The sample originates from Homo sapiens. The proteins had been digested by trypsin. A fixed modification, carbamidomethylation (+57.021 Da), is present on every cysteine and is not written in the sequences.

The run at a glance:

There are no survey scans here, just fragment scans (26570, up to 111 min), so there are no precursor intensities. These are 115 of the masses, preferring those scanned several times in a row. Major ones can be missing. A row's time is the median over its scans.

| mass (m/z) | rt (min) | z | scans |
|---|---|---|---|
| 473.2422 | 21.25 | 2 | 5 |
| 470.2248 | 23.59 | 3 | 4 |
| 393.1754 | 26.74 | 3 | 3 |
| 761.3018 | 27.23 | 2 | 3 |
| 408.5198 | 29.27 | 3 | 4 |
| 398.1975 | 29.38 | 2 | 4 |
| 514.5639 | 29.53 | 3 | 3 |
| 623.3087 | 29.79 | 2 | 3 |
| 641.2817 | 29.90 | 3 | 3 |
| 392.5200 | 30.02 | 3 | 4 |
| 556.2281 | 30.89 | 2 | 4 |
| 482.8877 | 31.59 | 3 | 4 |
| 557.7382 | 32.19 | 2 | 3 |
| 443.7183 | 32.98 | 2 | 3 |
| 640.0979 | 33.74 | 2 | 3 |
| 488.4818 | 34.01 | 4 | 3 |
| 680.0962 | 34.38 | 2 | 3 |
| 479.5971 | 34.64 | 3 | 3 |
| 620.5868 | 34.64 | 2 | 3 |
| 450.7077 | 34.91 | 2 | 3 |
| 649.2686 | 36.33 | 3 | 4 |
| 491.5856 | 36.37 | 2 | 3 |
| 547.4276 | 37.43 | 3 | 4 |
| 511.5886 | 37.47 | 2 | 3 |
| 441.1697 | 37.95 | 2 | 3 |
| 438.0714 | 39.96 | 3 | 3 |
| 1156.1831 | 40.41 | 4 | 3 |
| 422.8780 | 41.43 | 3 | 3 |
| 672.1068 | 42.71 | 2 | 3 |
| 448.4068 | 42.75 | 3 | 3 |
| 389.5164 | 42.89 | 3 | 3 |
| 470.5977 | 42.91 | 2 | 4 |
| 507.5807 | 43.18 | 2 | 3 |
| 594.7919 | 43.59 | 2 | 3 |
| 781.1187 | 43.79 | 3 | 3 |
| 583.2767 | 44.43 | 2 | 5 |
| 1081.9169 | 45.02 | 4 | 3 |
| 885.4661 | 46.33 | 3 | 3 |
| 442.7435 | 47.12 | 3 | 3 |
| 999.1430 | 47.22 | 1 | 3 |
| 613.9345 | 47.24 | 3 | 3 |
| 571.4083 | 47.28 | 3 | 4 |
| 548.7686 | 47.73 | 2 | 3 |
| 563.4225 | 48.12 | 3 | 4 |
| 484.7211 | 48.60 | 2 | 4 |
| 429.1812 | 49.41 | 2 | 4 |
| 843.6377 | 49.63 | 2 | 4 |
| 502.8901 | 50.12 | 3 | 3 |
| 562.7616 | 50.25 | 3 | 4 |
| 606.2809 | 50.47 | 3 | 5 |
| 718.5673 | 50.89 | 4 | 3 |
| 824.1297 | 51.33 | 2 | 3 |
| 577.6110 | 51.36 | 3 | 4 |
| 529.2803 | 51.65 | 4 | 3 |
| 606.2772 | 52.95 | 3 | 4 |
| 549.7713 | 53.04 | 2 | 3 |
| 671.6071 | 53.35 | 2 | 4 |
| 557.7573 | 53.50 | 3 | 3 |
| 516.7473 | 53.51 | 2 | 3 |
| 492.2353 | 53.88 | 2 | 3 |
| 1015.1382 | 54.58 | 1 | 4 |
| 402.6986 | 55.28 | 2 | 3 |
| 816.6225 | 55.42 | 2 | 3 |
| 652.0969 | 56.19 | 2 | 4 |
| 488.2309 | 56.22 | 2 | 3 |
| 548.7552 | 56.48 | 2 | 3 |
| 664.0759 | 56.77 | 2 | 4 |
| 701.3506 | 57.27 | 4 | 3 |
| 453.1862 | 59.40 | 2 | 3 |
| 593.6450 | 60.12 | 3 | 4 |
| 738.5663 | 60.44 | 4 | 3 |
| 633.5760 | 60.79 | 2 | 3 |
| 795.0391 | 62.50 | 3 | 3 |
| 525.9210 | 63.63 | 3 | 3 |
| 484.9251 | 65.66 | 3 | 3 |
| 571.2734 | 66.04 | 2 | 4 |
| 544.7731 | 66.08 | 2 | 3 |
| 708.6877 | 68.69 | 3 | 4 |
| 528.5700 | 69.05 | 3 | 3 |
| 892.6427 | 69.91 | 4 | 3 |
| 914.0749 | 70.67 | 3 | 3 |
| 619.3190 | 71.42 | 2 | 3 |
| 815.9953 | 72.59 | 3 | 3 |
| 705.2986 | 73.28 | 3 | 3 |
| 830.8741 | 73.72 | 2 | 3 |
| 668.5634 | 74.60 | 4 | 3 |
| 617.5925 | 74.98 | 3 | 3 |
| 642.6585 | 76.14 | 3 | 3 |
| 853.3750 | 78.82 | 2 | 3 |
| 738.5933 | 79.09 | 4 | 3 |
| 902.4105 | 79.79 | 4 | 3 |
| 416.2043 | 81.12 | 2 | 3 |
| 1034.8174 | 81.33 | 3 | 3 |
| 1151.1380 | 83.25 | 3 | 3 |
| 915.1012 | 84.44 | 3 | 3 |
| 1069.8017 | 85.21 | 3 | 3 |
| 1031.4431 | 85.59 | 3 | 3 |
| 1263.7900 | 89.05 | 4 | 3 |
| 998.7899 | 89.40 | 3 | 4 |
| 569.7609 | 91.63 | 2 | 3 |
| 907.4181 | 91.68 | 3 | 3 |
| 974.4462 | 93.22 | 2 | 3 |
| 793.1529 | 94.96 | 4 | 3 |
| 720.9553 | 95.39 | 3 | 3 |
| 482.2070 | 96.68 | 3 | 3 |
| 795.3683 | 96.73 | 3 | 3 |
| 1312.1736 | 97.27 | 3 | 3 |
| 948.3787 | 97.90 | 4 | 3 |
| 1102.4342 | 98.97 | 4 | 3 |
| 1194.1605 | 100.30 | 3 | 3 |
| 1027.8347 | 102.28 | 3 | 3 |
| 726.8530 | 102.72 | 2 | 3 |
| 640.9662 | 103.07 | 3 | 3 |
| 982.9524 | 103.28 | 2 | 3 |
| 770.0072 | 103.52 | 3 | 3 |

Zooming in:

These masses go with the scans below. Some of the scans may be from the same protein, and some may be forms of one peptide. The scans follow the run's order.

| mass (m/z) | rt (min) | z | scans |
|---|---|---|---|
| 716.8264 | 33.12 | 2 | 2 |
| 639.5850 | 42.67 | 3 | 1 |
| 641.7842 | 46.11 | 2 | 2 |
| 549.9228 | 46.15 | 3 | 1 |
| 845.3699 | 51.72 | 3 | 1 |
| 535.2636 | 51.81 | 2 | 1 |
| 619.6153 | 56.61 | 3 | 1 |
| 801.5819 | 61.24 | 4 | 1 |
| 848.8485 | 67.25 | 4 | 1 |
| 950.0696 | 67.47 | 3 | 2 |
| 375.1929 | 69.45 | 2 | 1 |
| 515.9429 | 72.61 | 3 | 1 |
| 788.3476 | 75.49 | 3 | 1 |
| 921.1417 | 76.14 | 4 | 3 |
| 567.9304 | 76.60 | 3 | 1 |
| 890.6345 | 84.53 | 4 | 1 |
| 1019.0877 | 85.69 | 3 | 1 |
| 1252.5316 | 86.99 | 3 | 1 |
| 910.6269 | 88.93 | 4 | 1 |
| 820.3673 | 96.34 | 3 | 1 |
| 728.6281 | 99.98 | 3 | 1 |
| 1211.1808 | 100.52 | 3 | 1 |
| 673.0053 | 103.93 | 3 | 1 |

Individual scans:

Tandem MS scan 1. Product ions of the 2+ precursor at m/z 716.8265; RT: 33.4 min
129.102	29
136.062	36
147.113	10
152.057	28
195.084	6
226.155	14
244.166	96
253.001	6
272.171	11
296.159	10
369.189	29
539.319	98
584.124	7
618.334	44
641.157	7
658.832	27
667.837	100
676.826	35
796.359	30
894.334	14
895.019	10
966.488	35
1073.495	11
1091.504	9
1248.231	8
Leading candidate: KGNS(ph)PNSEPPTPK 90%
Source protein: Protein PRRC2A (PRRC2A, P48634)
Peak labels: 667.837 is prec-98^2, 539.319 is y5, 244.166 is y2, 966.488 is y9, 796.359 is b8-98, 369.189 is b4-98, 129.102 is y1-18, 894.334 is b8, 226.155 is y2-18, 272.171 is a3, 296.159 is int PPT, 147.113 is y1, 1091.504 is b11-98

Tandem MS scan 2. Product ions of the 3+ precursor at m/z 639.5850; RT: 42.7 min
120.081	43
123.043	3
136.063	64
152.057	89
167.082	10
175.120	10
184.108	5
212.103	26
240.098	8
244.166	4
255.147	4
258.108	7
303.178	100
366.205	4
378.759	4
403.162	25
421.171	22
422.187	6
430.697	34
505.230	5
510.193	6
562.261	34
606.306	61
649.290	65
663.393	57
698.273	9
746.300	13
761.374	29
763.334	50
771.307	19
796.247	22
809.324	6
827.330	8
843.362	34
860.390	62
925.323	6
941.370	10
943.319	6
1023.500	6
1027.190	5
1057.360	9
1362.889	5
Leading candidate: STS(ph)HTSDFNPNSGSDQR 30%; or S(ph)TSHTSDFNPNSGSDQR 25%; or ST(ph)SHTSDFNPNSGSDQR 20%; or STSHTS(ph)DFNPNSGSDQR 15%
Localization is not certain.
Source protein: Ataxin-2 (ATXN2, Q99700)
Peak labels for the first candidate: 303.178 is y2, 649.290 is y6, 860.390 is y8, 763.334 is y7, 120.081 is immonium F, 430.697 is y8^2, 562.261 is y5, 843.362 is y8-17, 212.103 is int NP, 796.247 is b7, 746.300 is y7-17, 175.120 is y1, 698.273 is b7-98, 1057.360 is b9, 258.108 is b3-98, 422.187 is y8-17^2, 943.319 is b8, 505.230 is y4, 184.108 is int NP-28

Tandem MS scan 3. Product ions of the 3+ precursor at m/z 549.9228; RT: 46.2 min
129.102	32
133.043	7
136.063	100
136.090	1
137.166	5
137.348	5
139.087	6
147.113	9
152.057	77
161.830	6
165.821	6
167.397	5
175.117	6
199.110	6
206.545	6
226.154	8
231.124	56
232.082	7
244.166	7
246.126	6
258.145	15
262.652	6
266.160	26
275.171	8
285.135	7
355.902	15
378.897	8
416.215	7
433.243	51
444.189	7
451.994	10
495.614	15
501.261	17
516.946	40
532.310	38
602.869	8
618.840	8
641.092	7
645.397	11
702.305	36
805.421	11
Leading candidate: KHPSS(ph)PECLVSAQK 80%; or KHPS(ph)SPECLVSAQK 20%
Localization is not certain.
Source protein: Nuclear mitotic apparatus protein 1 (NUMA1, Q14980)
Peak labels for the first candidate: 433.243 is y4, 532.310 is y5, 129.102 is y1-18, 266.160 is b2, 258.145 is y2-17, 805.421 is y7, 645.397 is y6, 147.113 is y1, 275.171 is y2, 416.215 is y4-17, 133.043 is immonium C(cam)

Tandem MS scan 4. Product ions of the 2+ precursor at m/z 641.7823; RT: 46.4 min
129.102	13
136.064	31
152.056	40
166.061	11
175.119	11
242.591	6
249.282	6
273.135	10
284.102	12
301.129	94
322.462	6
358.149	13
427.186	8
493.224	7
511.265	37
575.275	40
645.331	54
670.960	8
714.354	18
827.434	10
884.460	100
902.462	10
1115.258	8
Leading candidate: YHGLS(ph)PSSQAR 98%
Source protein: ATP-dependent DNA helicase Q4 (RECQL4, O94761)
Peak labels: 884.460 is y9-98, 301.129 is b2, 645.331 is y6, 511.265 is y10-98^2, 714.354 is y7-98, 358.149 is b3, 175.119 is y1, 827.434 is y8-98, 273.135 is a2

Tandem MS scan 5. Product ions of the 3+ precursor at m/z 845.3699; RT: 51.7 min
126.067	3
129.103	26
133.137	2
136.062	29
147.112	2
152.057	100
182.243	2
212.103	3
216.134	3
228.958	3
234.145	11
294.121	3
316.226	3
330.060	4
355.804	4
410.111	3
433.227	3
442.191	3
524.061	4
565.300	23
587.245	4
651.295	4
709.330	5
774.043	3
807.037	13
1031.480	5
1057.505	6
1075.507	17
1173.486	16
Leading candidate: QNS(ph)PAGNKENIKPNETS(ph)PSFSK 80%; or QNS(ph)PAGNKENIKPNET(ph)SPSFSK 10%
Localization is not certain.
Source protein: Ataxin-2 (ATXN2, Q99700)
Peak labels for the first candidate: 129.103 is y1-18, 565.300 is y5, 1075.507 is y10-98, 1173.486 is y10, 234.145 is y2, 587.245 is y10^2, 651.295 is y11^2, 410.111 is b3, 216.134 is y2-18, 147.112 is y1

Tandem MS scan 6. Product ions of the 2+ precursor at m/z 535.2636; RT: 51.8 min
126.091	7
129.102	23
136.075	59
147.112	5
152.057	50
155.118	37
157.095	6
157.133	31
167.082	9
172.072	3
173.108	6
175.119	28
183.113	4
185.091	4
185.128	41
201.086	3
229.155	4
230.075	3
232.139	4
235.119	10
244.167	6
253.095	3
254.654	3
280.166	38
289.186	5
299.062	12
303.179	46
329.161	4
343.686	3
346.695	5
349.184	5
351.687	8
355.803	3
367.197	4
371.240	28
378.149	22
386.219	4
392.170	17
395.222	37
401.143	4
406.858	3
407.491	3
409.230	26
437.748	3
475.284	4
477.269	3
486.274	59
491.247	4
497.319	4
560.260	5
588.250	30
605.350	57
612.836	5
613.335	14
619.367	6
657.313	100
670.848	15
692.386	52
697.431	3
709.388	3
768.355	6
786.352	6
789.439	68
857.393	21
Leading candidate: S(ph)LPSPHPVR 99%
Source protein: Centromere-associated protein E (CENPE, Q02224)
Peak labels: 789.439 is y7, 486.274 is prec-98^2, 605.350 is y5, 692.386 is y6, 303.179 is y5^2, 280.166 is b3-98, 395.222 is y7^2, 371.240 is y3, 175.119 is y1, 235.119 is int PH, 167.082 is int PS-18, 346.695 is y6^2, 183.113 is b2-98, 367.197 is b4-98, 386.219 is y7-18^2, 185.091 is int PS, 253.095 is a2, 254.654 is y4^2

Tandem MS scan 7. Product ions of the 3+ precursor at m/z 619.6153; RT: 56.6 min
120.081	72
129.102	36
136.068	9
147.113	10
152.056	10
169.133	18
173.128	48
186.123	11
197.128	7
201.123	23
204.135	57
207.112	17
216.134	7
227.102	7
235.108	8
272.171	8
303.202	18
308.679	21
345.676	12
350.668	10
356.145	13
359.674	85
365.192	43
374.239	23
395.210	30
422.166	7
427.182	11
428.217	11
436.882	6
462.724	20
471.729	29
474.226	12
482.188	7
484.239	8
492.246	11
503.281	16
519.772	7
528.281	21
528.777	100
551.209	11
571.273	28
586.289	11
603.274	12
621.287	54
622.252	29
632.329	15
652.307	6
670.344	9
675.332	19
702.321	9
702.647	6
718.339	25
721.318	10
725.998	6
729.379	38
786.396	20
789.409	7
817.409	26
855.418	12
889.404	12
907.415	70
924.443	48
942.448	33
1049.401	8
Leading candidate: FSKEEPVSS(ph)GPEEAVGK 90%; or FSKEEPVS(ph)SGPEEAVGK 10%
Localization is not certain.
Source protein: Nucleolar protein 56 (NOP56, O00567)
Peak labels for the first candidate: 359.674 is b6^2, 120.081 is immonium F, 204.135 is y2, 621.287 is b5, 365.192 is y7^2, 729.379 is y7, 129.102 is y1-18, 942.448 is y10-98, 471.729 is y10-98^2, 817.409 is b7, 718.339 is b6, 374.239 is y4, 786.396 is y8, 169.133 is int PV-28, 303.202 is y3, 207.112 is a2, 503.281 is y5, 632.329 is y6, 356.145 is int EEP, 855.418 is y9-98, 603.274 is b5-18, 427.182 is int PEEA, 428.217 is y9-98^2, 186.123 is y2-18, 492.246 is b4, 350.668 is b6-18^2, 147.113 is y1, 484.239 is int KEEP, 235.108 is b2, 227.102 is int EP, 197.128 is int PV, 789.409 is a7, 216.134 is int SK

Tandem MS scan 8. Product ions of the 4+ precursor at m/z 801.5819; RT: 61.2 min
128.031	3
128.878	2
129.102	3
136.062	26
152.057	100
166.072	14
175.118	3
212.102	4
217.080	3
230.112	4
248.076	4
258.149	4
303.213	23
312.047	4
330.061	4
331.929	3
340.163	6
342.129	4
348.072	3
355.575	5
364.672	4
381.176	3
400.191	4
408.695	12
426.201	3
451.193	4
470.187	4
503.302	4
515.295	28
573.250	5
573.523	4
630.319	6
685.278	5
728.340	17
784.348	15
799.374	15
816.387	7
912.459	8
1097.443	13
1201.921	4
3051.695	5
Leading candidate: APGVQM(ox)QAIPEDAVHEDS(ph)GDEDGEDPDKR 90%
Source protein: Histone deacetylase 2 (HDAC2, Q92769)
Peak labels: 515.295 is y4, 303.213 is y2, 728.340 is b7, 799.374 is b8, 1097.443 is y20-98^2, 408.695 is y7^2, 912.459 is b9, 816.387 is y7, 630.319 is y5, 258.149 is y4^2, 342.129 is int PED, 175.118 is y1

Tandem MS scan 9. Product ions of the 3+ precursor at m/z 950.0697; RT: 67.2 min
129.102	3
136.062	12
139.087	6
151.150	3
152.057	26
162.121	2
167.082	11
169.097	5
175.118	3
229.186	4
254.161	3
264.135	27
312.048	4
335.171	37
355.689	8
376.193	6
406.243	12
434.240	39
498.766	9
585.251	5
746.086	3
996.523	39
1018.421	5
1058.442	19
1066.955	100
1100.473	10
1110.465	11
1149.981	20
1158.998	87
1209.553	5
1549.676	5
Leading candidate: S(ph)PPAVPSPPSSTDHSSHFSNFNDNSR 90%
Source protein: Probable helicase with zinc finger domain (HELZ, P42694)
Peak labels: 1066.955 is y19^2, 1158.998 is y21^2, 434.240 is b5-98, 335.171 is b4-98, 264.135 is b3-98, 1149.981 is y21-18^2, 1058.442 is y19-17^2, 1110.465 is y20^2, 167.082 is b2-98, 1100.473 is y9, 376.193 is y3, 1018.421 is y18^2, 585.251 is int PPSSTD, 169.097 is int PA, 175.118 is y1

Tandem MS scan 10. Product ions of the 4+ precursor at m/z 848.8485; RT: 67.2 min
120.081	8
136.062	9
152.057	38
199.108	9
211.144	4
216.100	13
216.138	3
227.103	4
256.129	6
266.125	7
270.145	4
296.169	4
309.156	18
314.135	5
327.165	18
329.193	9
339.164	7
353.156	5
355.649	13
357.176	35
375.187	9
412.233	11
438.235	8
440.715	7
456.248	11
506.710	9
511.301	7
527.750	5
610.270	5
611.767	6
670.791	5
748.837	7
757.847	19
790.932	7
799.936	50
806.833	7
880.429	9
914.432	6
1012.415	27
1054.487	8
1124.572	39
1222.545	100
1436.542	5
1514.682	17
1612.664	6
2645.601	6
Leading candidate: TNSDSALHQSTMT(ph)PTQPESFSSGS(ph)QDVHQK 15%; or TNS(ph)DSALHQSTMTPTQPESFSSGS(ph)QDVHQK 10%; or TNSDS(ph)ALHQSTMTPTQPESFSSGS(ph)QDVHQK 5%; or TNSDSALHQS(ph)TMTPTQPESFSSGS(ph)QDVHQK 5%; or another sequence or form 65%
Localization is not certain.
Source protein: CREB-regulated transcription coactivator 1 (CRTC1, Q6UUV9), if the peptide is right
Peak labels for the first candidate: 757.847 is y14-98^2, 1514.682 is y14-98, 216.100 is b2, 412.233 is y3, 880.429 is y8-98, 1054.487 is y10-98, 120.081 is immonium F, 511.301 is y4, 440.715 is y8-98^2, 806.833 is y14^2, 1612.664 is y14, 1436.542 is b13-18, 527.750 is y10-98^2

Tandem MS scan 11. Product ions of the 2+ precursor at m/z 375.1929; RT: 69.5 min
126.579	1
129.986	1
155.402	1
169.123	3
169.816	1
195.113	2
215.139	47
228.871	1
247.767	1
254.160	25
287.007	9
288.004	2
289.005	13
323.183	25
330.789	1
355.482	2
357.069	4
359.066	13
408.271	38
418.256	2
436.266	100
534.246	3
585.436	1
Leading candidate: unknown

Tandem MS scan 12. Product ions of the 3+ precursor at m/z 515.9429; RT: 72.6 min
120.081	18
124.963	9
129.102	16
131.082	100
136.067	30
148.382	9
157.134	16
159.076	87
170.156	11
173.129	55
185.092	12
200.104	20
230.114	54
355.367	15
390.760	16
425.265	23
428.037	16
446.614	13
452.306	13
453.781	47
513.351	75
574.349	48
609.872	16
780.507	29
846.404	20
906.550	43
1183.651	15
Leading candidate: SAAAGALGS(ph)PGLPLRK 90%
Source protein: Liprin-alpha-3 (PPFIA3, O75145)
Peak labels: 131.082 is a2, 159.076 is b2, 513.351 is y4, 230.114 is b3, 574.349 is y12-98^2, 453.781 is y9-98^2, 906.550 is y9-98, 780.507 is y7, 425.265 is y8-98^2, 200.104 is int AAG, 609.872 is y13-98^2, 129.102 is y1-18, 390.760 is y7^2

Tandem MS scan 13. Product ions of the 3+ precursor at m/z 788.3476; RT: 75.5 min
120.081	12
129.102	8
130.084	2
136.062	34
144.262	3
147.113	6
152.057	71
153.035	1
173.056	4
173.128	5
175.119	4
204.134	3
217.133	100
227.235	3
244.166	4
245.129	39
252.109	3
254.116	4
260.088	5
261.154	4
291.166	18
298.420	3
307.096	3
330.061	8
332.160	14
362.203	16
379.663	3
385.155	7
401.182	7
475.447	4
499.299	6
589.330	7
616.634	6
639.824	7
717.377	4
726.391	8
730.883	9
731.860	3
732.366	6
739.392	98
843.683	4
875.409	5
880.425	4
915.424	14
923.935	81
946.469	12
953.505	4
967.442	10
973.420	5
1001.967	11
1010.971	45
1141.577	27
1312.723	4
Leading candidate: PFSSPSMS(ph)PSHGMNIHNLASGK 70%; or PFSSPS(ph)MSPSHGMNIHNLASGK 25%
Localization is not certain.
Source protein: Ran-binding protein 9 (RANBP9, Q96S59)
Peak labels for the first candidate: 217.133 is a2, 923.935 is y18-98^2, 1010.971 is y20-98^2, 245.129 is b2, 1141.577 is y11, 291.166 is y3, 362.203 is y4, 332.160 is b3, 120.081 is immonium F, 726.391 is y7, 129.102 is y1-18, 589.330 is y6, 401.182 is b4-18, 639.824 is y12^2, 147.113 is y1, 875.409 is y17-98^2, 252.109 is int HN, 204.134 is y2, 731.860 is y14^2, 130.084 is y1-17

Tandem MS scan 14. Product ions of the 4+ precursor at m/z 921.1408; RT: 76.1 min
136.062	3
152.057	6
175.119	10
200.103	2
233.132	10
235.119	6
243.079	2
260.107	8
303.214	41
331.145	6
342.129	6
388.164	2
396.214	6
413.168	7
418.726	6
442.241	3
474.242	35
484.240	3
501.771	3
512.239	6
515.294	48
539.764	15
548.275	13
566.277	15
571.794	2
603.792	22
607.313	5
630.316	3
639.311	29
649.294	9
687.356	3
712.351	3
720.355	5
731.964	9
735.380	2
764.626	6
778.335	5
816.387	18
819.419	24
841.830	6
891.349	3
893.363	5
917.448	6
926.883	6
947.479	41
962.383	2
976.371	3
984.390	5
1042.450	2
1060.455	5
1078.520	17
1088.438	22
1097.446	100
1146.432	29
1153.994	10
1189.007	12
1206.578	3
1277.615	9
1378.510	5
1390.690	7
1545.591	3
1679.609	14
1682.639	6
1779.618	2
Against scan 8, the neutral mass is about 478.24 Da heavier. The peaks in common include that scan's y1, y2, y4, y5 and y7. Moved by the same mass: scan 8's b7 to 1206.578 (b11 here), b8 to 1277.615 (b12 here), b9 to 1390.690 (b13 here).
Leading candidate: M(ox)LPHAPGVQMQAIPEDAVHEDS(ph)GDEDGEDPDKR 99%
Source protein: Histone deacetylase 2 (HDAC2, Q92769)
Peak labels: 1097.446 is y20-98^2, 515.294 is y4, 303.214 is y2, 947.479 is b9, 474.242 is b9^2, 639.311 is b12^2, 1146.432 is y20^2, 819.419 is b8, 603.792 is b11^2, 816.387 is y7, 1078.520 is b10, 539.764 is b10^2, 566.277 is b5, 233.132 is a2, 175.119 is y1, 1153.994 is y21-98^2, 649.294 is int PEDAVH, 1277.615 is b12, 260.107 is int QM, 1390.690 is b13, 413.168 is int PEDA, 926.883 is y17-98^2, 331.145 is int MQA, 841.830 is y15-98^2, 342.129 is int PED, 235.119 is int PH, 764.626 is y20^3, 512.239 is int PEDAV, 720.355 is b7, 1060.455 is y9, 984.390 is y18-98^2, 630.316 is y5, 1545.591 is y14-98, 1206.578 is b11, 735.380 is b14-18^2, 200.103 is int QA, 1042.450 is y9-18, 388.164 is int QMQ

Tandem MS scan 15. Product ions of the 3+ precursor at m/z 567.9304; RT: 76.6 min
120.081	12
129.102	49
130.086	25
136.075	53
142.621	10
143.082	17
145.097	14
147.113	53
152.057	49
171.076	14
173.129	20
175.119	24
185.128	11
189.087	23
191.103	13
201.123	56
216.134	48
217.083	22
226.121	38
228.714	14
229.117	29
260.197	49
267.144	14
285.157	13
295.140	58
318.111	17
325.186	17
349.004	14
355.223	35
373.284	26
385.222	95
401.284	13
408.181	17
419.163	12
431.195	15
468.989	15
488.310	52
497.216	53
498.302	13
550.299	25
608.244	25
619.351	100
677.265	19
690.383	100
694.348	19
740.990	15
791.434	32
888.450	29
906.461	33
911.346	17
Leading candidate: KSS(ph)PQSTDTAMDLLK 90%; or KS(ph)SPQSTDTAMDLLK 5%
Localization is not certain.
Source protein: HMG domain-containing protein 4 (HMGXB4, Q9UGU5)
Peak labels for the first candidate: 619.351 is y5, 690.383 is y6, 201.123 is int DL-28, 147.113 is y1, 488.310 is y4, 260.197 is y2, 129.102 is y1-18, 216.134 is b2, 226.121 is int PQ, 906.461 is y8, 791.434 is y7, 888.450 is y8-18, 229.117 is int DL, 373.284 is y3, 608.244 is b5, 130.086 is y1-17, 189.087 is int ST, 217.083 is int TD, 677.265 is b6-18, 318.111 is int AMD, 911.346 is b8, 143.082 is b3-98^2, 431.195 is int AMDL, 171.076 is int ST-18, 285.157 is b3-98, 419.163 is int DTAM

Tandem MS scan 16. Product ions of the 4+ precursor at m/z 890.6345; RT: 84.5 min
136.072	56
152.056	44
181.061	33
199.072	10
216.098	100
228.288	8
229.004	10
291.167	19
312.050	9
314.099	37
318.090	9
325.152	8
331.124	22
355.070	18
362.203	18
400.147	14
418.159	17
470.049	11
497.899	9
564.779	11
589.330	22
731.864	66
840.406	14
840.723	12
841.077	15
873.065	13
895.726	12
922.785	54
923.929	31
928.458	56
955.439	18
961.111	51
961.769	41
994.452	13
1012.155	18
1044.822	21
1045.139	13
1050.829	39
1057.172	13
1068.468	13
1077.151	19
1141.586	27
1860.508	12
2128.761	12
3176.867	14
Leading candidate: SQDSYPVSPRPFSS(ph)PSMS(ph)PSHGMNIHNLASGK 30%; or SQDSYPVS(ph)PRPFSSPSMS(ph)PSHGMNIHNLASGK 25%; or SQDSYPVSPRPFSS(ph)PS(ph)MSPSHGMNIHNLASGK 10%; or SQDSYPVS(ph)PRPFSSPS(ph)MSPSHGMNIHNLASGK 5%; or another sequence or form 30%
Localization is not certain.
Source protein: Ran-binding protein 9 (RANBP9, Q96S59), if the peptide is right
Peak labels for the first candidate: 216.098 is b2, 731.864 is y14^2, 314.099 is b3-17, 923.929 is y18-98^2, 1141.586 is y11, 589.330 is y6, 331.124 is b3, 291.167 is y3, 1077.151 is y29^3, 362.203 is y4, 418.159 is b4, 400.147 is b4-18, 199.072 is b2-17

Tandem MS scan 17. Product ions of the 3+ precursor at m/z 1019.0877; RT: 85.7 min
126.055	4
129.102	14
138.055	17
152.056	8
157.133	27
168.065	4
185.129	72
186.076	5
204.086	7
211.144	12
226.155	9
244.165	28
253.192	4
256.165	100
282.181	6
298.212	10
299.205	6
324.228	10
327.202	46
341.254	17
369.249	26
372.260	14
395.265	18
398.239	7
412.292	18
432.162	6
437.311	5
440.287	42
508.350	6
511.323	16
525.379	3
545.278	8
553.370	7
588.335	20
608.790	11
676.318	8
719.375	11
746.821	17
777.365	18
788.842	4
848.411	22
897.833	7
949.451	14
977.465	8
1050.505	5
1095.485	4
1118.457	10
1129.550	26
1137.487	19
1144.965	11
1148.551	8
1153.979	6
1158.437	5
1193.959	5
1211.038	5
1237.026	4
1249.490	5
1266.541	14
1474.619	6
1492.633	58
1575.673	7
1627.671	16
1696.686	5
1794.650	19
Leading candidate: LAALALAS(ph)SENSSST(ph)PEECEEMSEKPK 15%; or LAALALASSENS(ph)SST(ph)PEECEEMSEKPK 15%; or LAALALASSENSS(ph)ST(ph)PEECEEMSEKPK 10%; or LAALALASS(ph)ENSSST(ph)PEECEEMSEKPK 10%; or another sequence or form 50%
Localization is not certain.
Source protein: Nucleolar protein 56 (NOP56, O00567), if the peptide is right
Peak labels for the first candidate: 256.165 is b3, 185.129 is b2, 1492.633 is y12, 327.202 is int AALA, 440.287 is b5, 244.165 is y2, 157.133 is a2, 369.249 is b4, 848.411 is y7, 588.335 is y5, 1137.487 is y9, 412.292 is a5, 746.821 is y12^2, 341.254 is a4, 129.102 is y1-18, 1266.541 is y10, 372.260 is y3, 719.375 is y6, 298.212 is int LAL, 226.155 is y2-18, 977.465 is y8, 553.370 is b6, 1575.673 is y13-98, 1474.619 is y12-18, 525.379 is a6

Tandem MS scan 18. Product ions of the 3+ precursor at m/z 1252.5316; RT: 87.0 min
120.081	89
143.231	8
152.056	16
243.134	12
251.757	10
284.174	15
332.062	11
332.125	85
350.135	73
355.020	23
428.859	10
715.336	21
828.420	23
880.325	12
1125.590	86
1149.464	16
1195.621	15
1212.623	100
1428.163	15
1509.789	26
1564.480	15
Leading candidate: no confident match

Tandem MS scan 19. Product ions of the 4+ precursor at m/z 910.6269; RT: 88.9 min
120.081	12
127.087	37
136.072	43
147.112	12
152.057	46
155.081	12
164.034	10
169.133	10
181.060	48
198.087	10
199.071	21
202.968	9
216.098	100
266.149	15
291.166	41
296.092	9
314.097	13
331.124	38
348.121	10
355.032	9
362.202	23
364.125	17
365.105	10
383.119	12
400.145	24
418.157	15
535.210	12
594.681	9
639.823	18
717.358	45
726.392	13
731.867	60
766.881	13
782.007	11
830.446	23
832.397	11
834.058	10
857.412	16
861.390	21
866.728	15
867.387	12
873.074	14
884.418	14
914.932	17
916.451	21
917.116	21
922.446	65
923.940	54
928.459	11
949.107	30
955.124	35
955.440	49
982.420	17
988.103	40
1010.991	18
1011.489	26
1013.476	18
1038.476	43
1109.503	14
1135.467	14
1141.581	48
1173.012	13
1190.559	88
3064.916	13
Leading candidate: SQDSYPVS(ph)PRPFSS(ph)PSMS(ph)PSHGMNIHNLASGK 50%; or SQDSYPVS(ph)PRPFSS(ph)PS(ph)MSPSHGMNIHNLASGK 15%; or SQDSYPVS(ph)PRPFS(ph)SPSMS(ph)PSHGMNIHNLASGK 10%; or another sequence or form 25%
Localization is not certain.
Source protein: Ran-binding protein 9 (RANBP9, Q96S59), if the peptide is right
Peak labels for the first candidate: 216.098 is b2, 731.867 is y14^2, 923.940 is y18-98^2, 1141.581 is y11, 291.166 is y3, 331.124 is b3, 400.145 is b4-18, 362.202 is y4, 199.071 is b2-17, 639.823 is y12^2, 364.125 is int PVS(ph), 418.157 is b4, 1173.012 is y22-98^2, 314.097 is b3-17, 726.392 is y7, 120.081 is immonium F, 147.112 is y1, 198.087 is b2-18

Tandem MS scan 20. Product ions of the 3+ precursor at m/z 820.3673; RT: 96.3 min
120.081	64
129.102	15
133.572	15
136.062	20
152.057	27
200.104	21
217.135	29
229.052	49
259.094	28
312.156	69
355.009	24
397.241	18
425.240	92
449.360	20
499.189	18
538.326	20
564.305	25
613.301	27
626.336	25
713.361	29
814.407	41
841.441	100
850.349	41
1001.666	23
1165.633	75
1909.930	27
Leading candidate: AQWPQS(ph)EDEGPLNLTSGPEPAR 60%; or another sequence or form 40%
Source protein: Protein Wiz (WIZ, O95785), if the peptide is right
Peak labels: 814.407 is y8, 713.361 is y7, 626.336 is y6, 200.104 is b2

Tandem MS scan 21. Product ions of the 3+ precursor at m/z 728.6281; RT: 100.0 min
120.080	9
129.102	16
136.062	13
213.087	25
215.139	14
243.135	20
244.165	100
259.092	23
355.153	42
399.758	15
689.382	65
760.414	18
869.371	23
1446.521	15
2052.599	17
Leading candidate: EELMS(ph)S(ph)DLEETAGSTSIPK 45%; or EELMS(ph)SDLEET(ph)AGSTSIPK 10%; or EELMSS(ph)DLEET(ph)AGSTSIPK 5%; or another sequence or form 40%
Localization is not certain.
Source protein: Nucleolar protein 56 (NOP56, O00567), if the peptide is right
Peak labels for the first candidate: 244.165 is y2, 689.382 is y7, 259.092 is b2, 243.135 is int EL, 760.414 is y8, 129.102 is y1-18, 215.139 is int EL-28

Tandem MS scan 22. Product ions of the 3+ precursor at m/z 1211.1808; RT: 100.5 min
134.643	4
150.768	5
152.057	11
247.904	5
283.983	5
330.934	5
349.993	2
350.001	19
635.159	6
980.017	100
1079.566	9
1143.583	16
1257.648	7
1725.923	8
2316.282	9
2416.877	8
Leading candidate: S(ph)ASS(ph)ES(ph)EAENLEAQPQSTVRPEEIPPIPENR 15%; or S(ph)AS(ph)SES(ph)EAENLEAQPQSTVRPEEIPPIPENR 15%; or S(ph)AS(ph)S(ph)ESEAENLEAQPQSTVRPEEIPPIPENR 15%; or SAS(ph)S(ph)ES(ph)EAENLEAQPQSTVRPEEIPPIPENR 10%; or another sequence or form 45%
Localization is not certain.
Source protein: Peptidyl-prolyl cis-trans isomerase G (PPIG, Q13427), if the peptide is right
Peak labels for the first candidate: 980.017 is y17^2, 1079.566 is y19^2, 1257.648 is y22^2

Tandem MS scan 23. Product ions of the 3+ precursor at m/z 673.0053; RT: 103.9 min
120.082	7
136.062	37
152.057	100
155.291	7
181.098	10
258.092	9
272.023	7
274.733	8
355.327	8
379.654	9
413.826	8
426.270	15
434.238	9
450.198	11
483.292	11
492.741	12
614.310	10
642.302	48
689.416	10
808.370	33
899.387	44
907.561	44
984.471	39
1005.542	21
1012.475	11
Leading candidate: DRCPLPCIPTLIGT(ph)PVK 90%
Source protein: Rac GTPase-activating protein 1 (RACGAP1, Q9H0H5)
Peak labels: 642.302 is b5, 899.387 is b7, 907.561 is y9-98, 1005.542 is y9, 426.270 is y4-98, 450.198 is b7^2, 483.292 is y5-98, 1012.475 is b8, 614.310 is a5

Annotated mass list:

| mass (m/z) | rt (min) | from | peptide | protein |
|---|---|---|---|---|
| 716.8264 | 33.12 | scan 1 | KGNS(ph)PNSEPPTPK | PRRC2A |
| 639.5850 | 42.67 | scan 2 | STS(ph)HTSDFNPNSGSDQR (site uncertain) | ATXN2 |
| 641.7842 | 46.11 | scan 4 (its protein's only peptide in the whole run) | YHGLS(ph)PSSQAR | RECQL4 (rests on one peptide) |
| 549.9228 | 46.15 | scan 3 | KHPSS(ph)PECLVSAQK (site uncertain) | NUMA1 |
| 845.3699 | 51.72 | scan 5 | QNS(ph)PAGNKENIKPNETS(ph)PSFSK (site uncertain) | ATXN2 |
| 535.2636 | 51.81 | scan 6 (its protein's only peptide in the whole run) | S(ph)LPSPHPVR | CENPE (rests on one peptide) |
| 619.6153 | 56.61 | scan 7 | FSKEEPVSS(ph)GPEEAVGK (site uncertain) | NOP56 |
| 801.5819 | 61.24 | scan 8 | APGVQM(ox)QAIPEDAVHEDS(ph)GDEDGEDPDKR | HDAC2 |
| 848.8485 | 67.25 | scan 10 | TNSDSALHQSTMT(ph)PTQPESFSSGS(ph)QDVHQK (only a guess) | CRTC1, if the peptide is right |
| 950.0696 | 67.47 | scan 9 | S(ph)PPAVPSPPSSTDHSSHFSNFNDNSR | HELZ |
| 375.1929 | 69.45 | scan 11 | unlabelled | - |
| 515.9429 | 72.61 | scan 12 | SAAAGALGS(ph)PGLPLRK | PPFIA3 |
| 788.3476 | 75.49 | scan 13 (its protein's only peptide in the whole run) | PFSSPSMS(ph)PSHGMNIHNLASGK (site uncertain) | RANBP9 (rests on one peptide) |
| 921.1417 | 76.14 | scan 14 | M(ox)LPHAPGVQMQAIPEDAVHEDS(ph)GDEDGEDPDKR | HDAC2 |
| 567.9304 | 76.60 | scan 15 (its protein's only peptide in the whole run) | KSS(ph)PQSTDTAMDLLK (site uncertain) | HMGXB4 (rests on one peptide) |
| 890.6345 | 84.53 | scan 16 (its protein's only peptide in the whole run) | SQDSYPVSPRPFSS(ph)PSMS(ph)PSHGMNIHNLASGK (only a guess) | RANBP9, if the peptide is right (rests on one peptide) |
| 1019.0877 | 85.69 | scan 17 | LAALALAS(ph)SENSSST(ph)PEECEEMSEKPK (only a guess) | NOP56, if the peptide is right |
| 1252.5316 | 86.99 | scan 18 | unlabelled | - |
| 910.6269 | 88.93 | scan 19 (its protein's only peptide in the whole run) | SQDSYPVS(ph)PRPFSS(ph)PSMS(ph)PSHGMNIHNLASGK (uncertain) | RANBP9, if the peptide is right (rests on one peptide) |
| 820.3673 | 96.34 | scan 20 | AQWPQS(ph)EDEGPLNLTSGPEPAR (uncertain) | WIZ, if the peptide is right |
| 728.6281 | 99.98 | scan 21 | EELMS(ph)S(ph)DLEETAGSTSIPK (only a guess) | NOP56, if the peptide is right |
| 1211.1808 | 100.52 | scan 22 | S(ph)ASS(ph)ES(ph)EAENLEAQPQSTVRPEEIPPIPENR (only a guess) | PPIG, if the peptide is right |
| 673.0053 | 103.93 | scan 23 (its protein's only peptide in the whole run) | DRCPLPCIPTLIGT(ph)PVK | RACGAP1 (rests on one peptide) |

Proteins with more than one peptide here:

- Scans 2 and 5: 2 peptides of Ataxin-2 (ATXN2, Q99700). These scans cover residues 528-544 and 756-777 of its 1313 residues.
- Scans 8 and 14: 2 peptides of Histone deacetylase 2 (HDAC2, Q92769). These scans cover residues 373-405 of its 488 residues.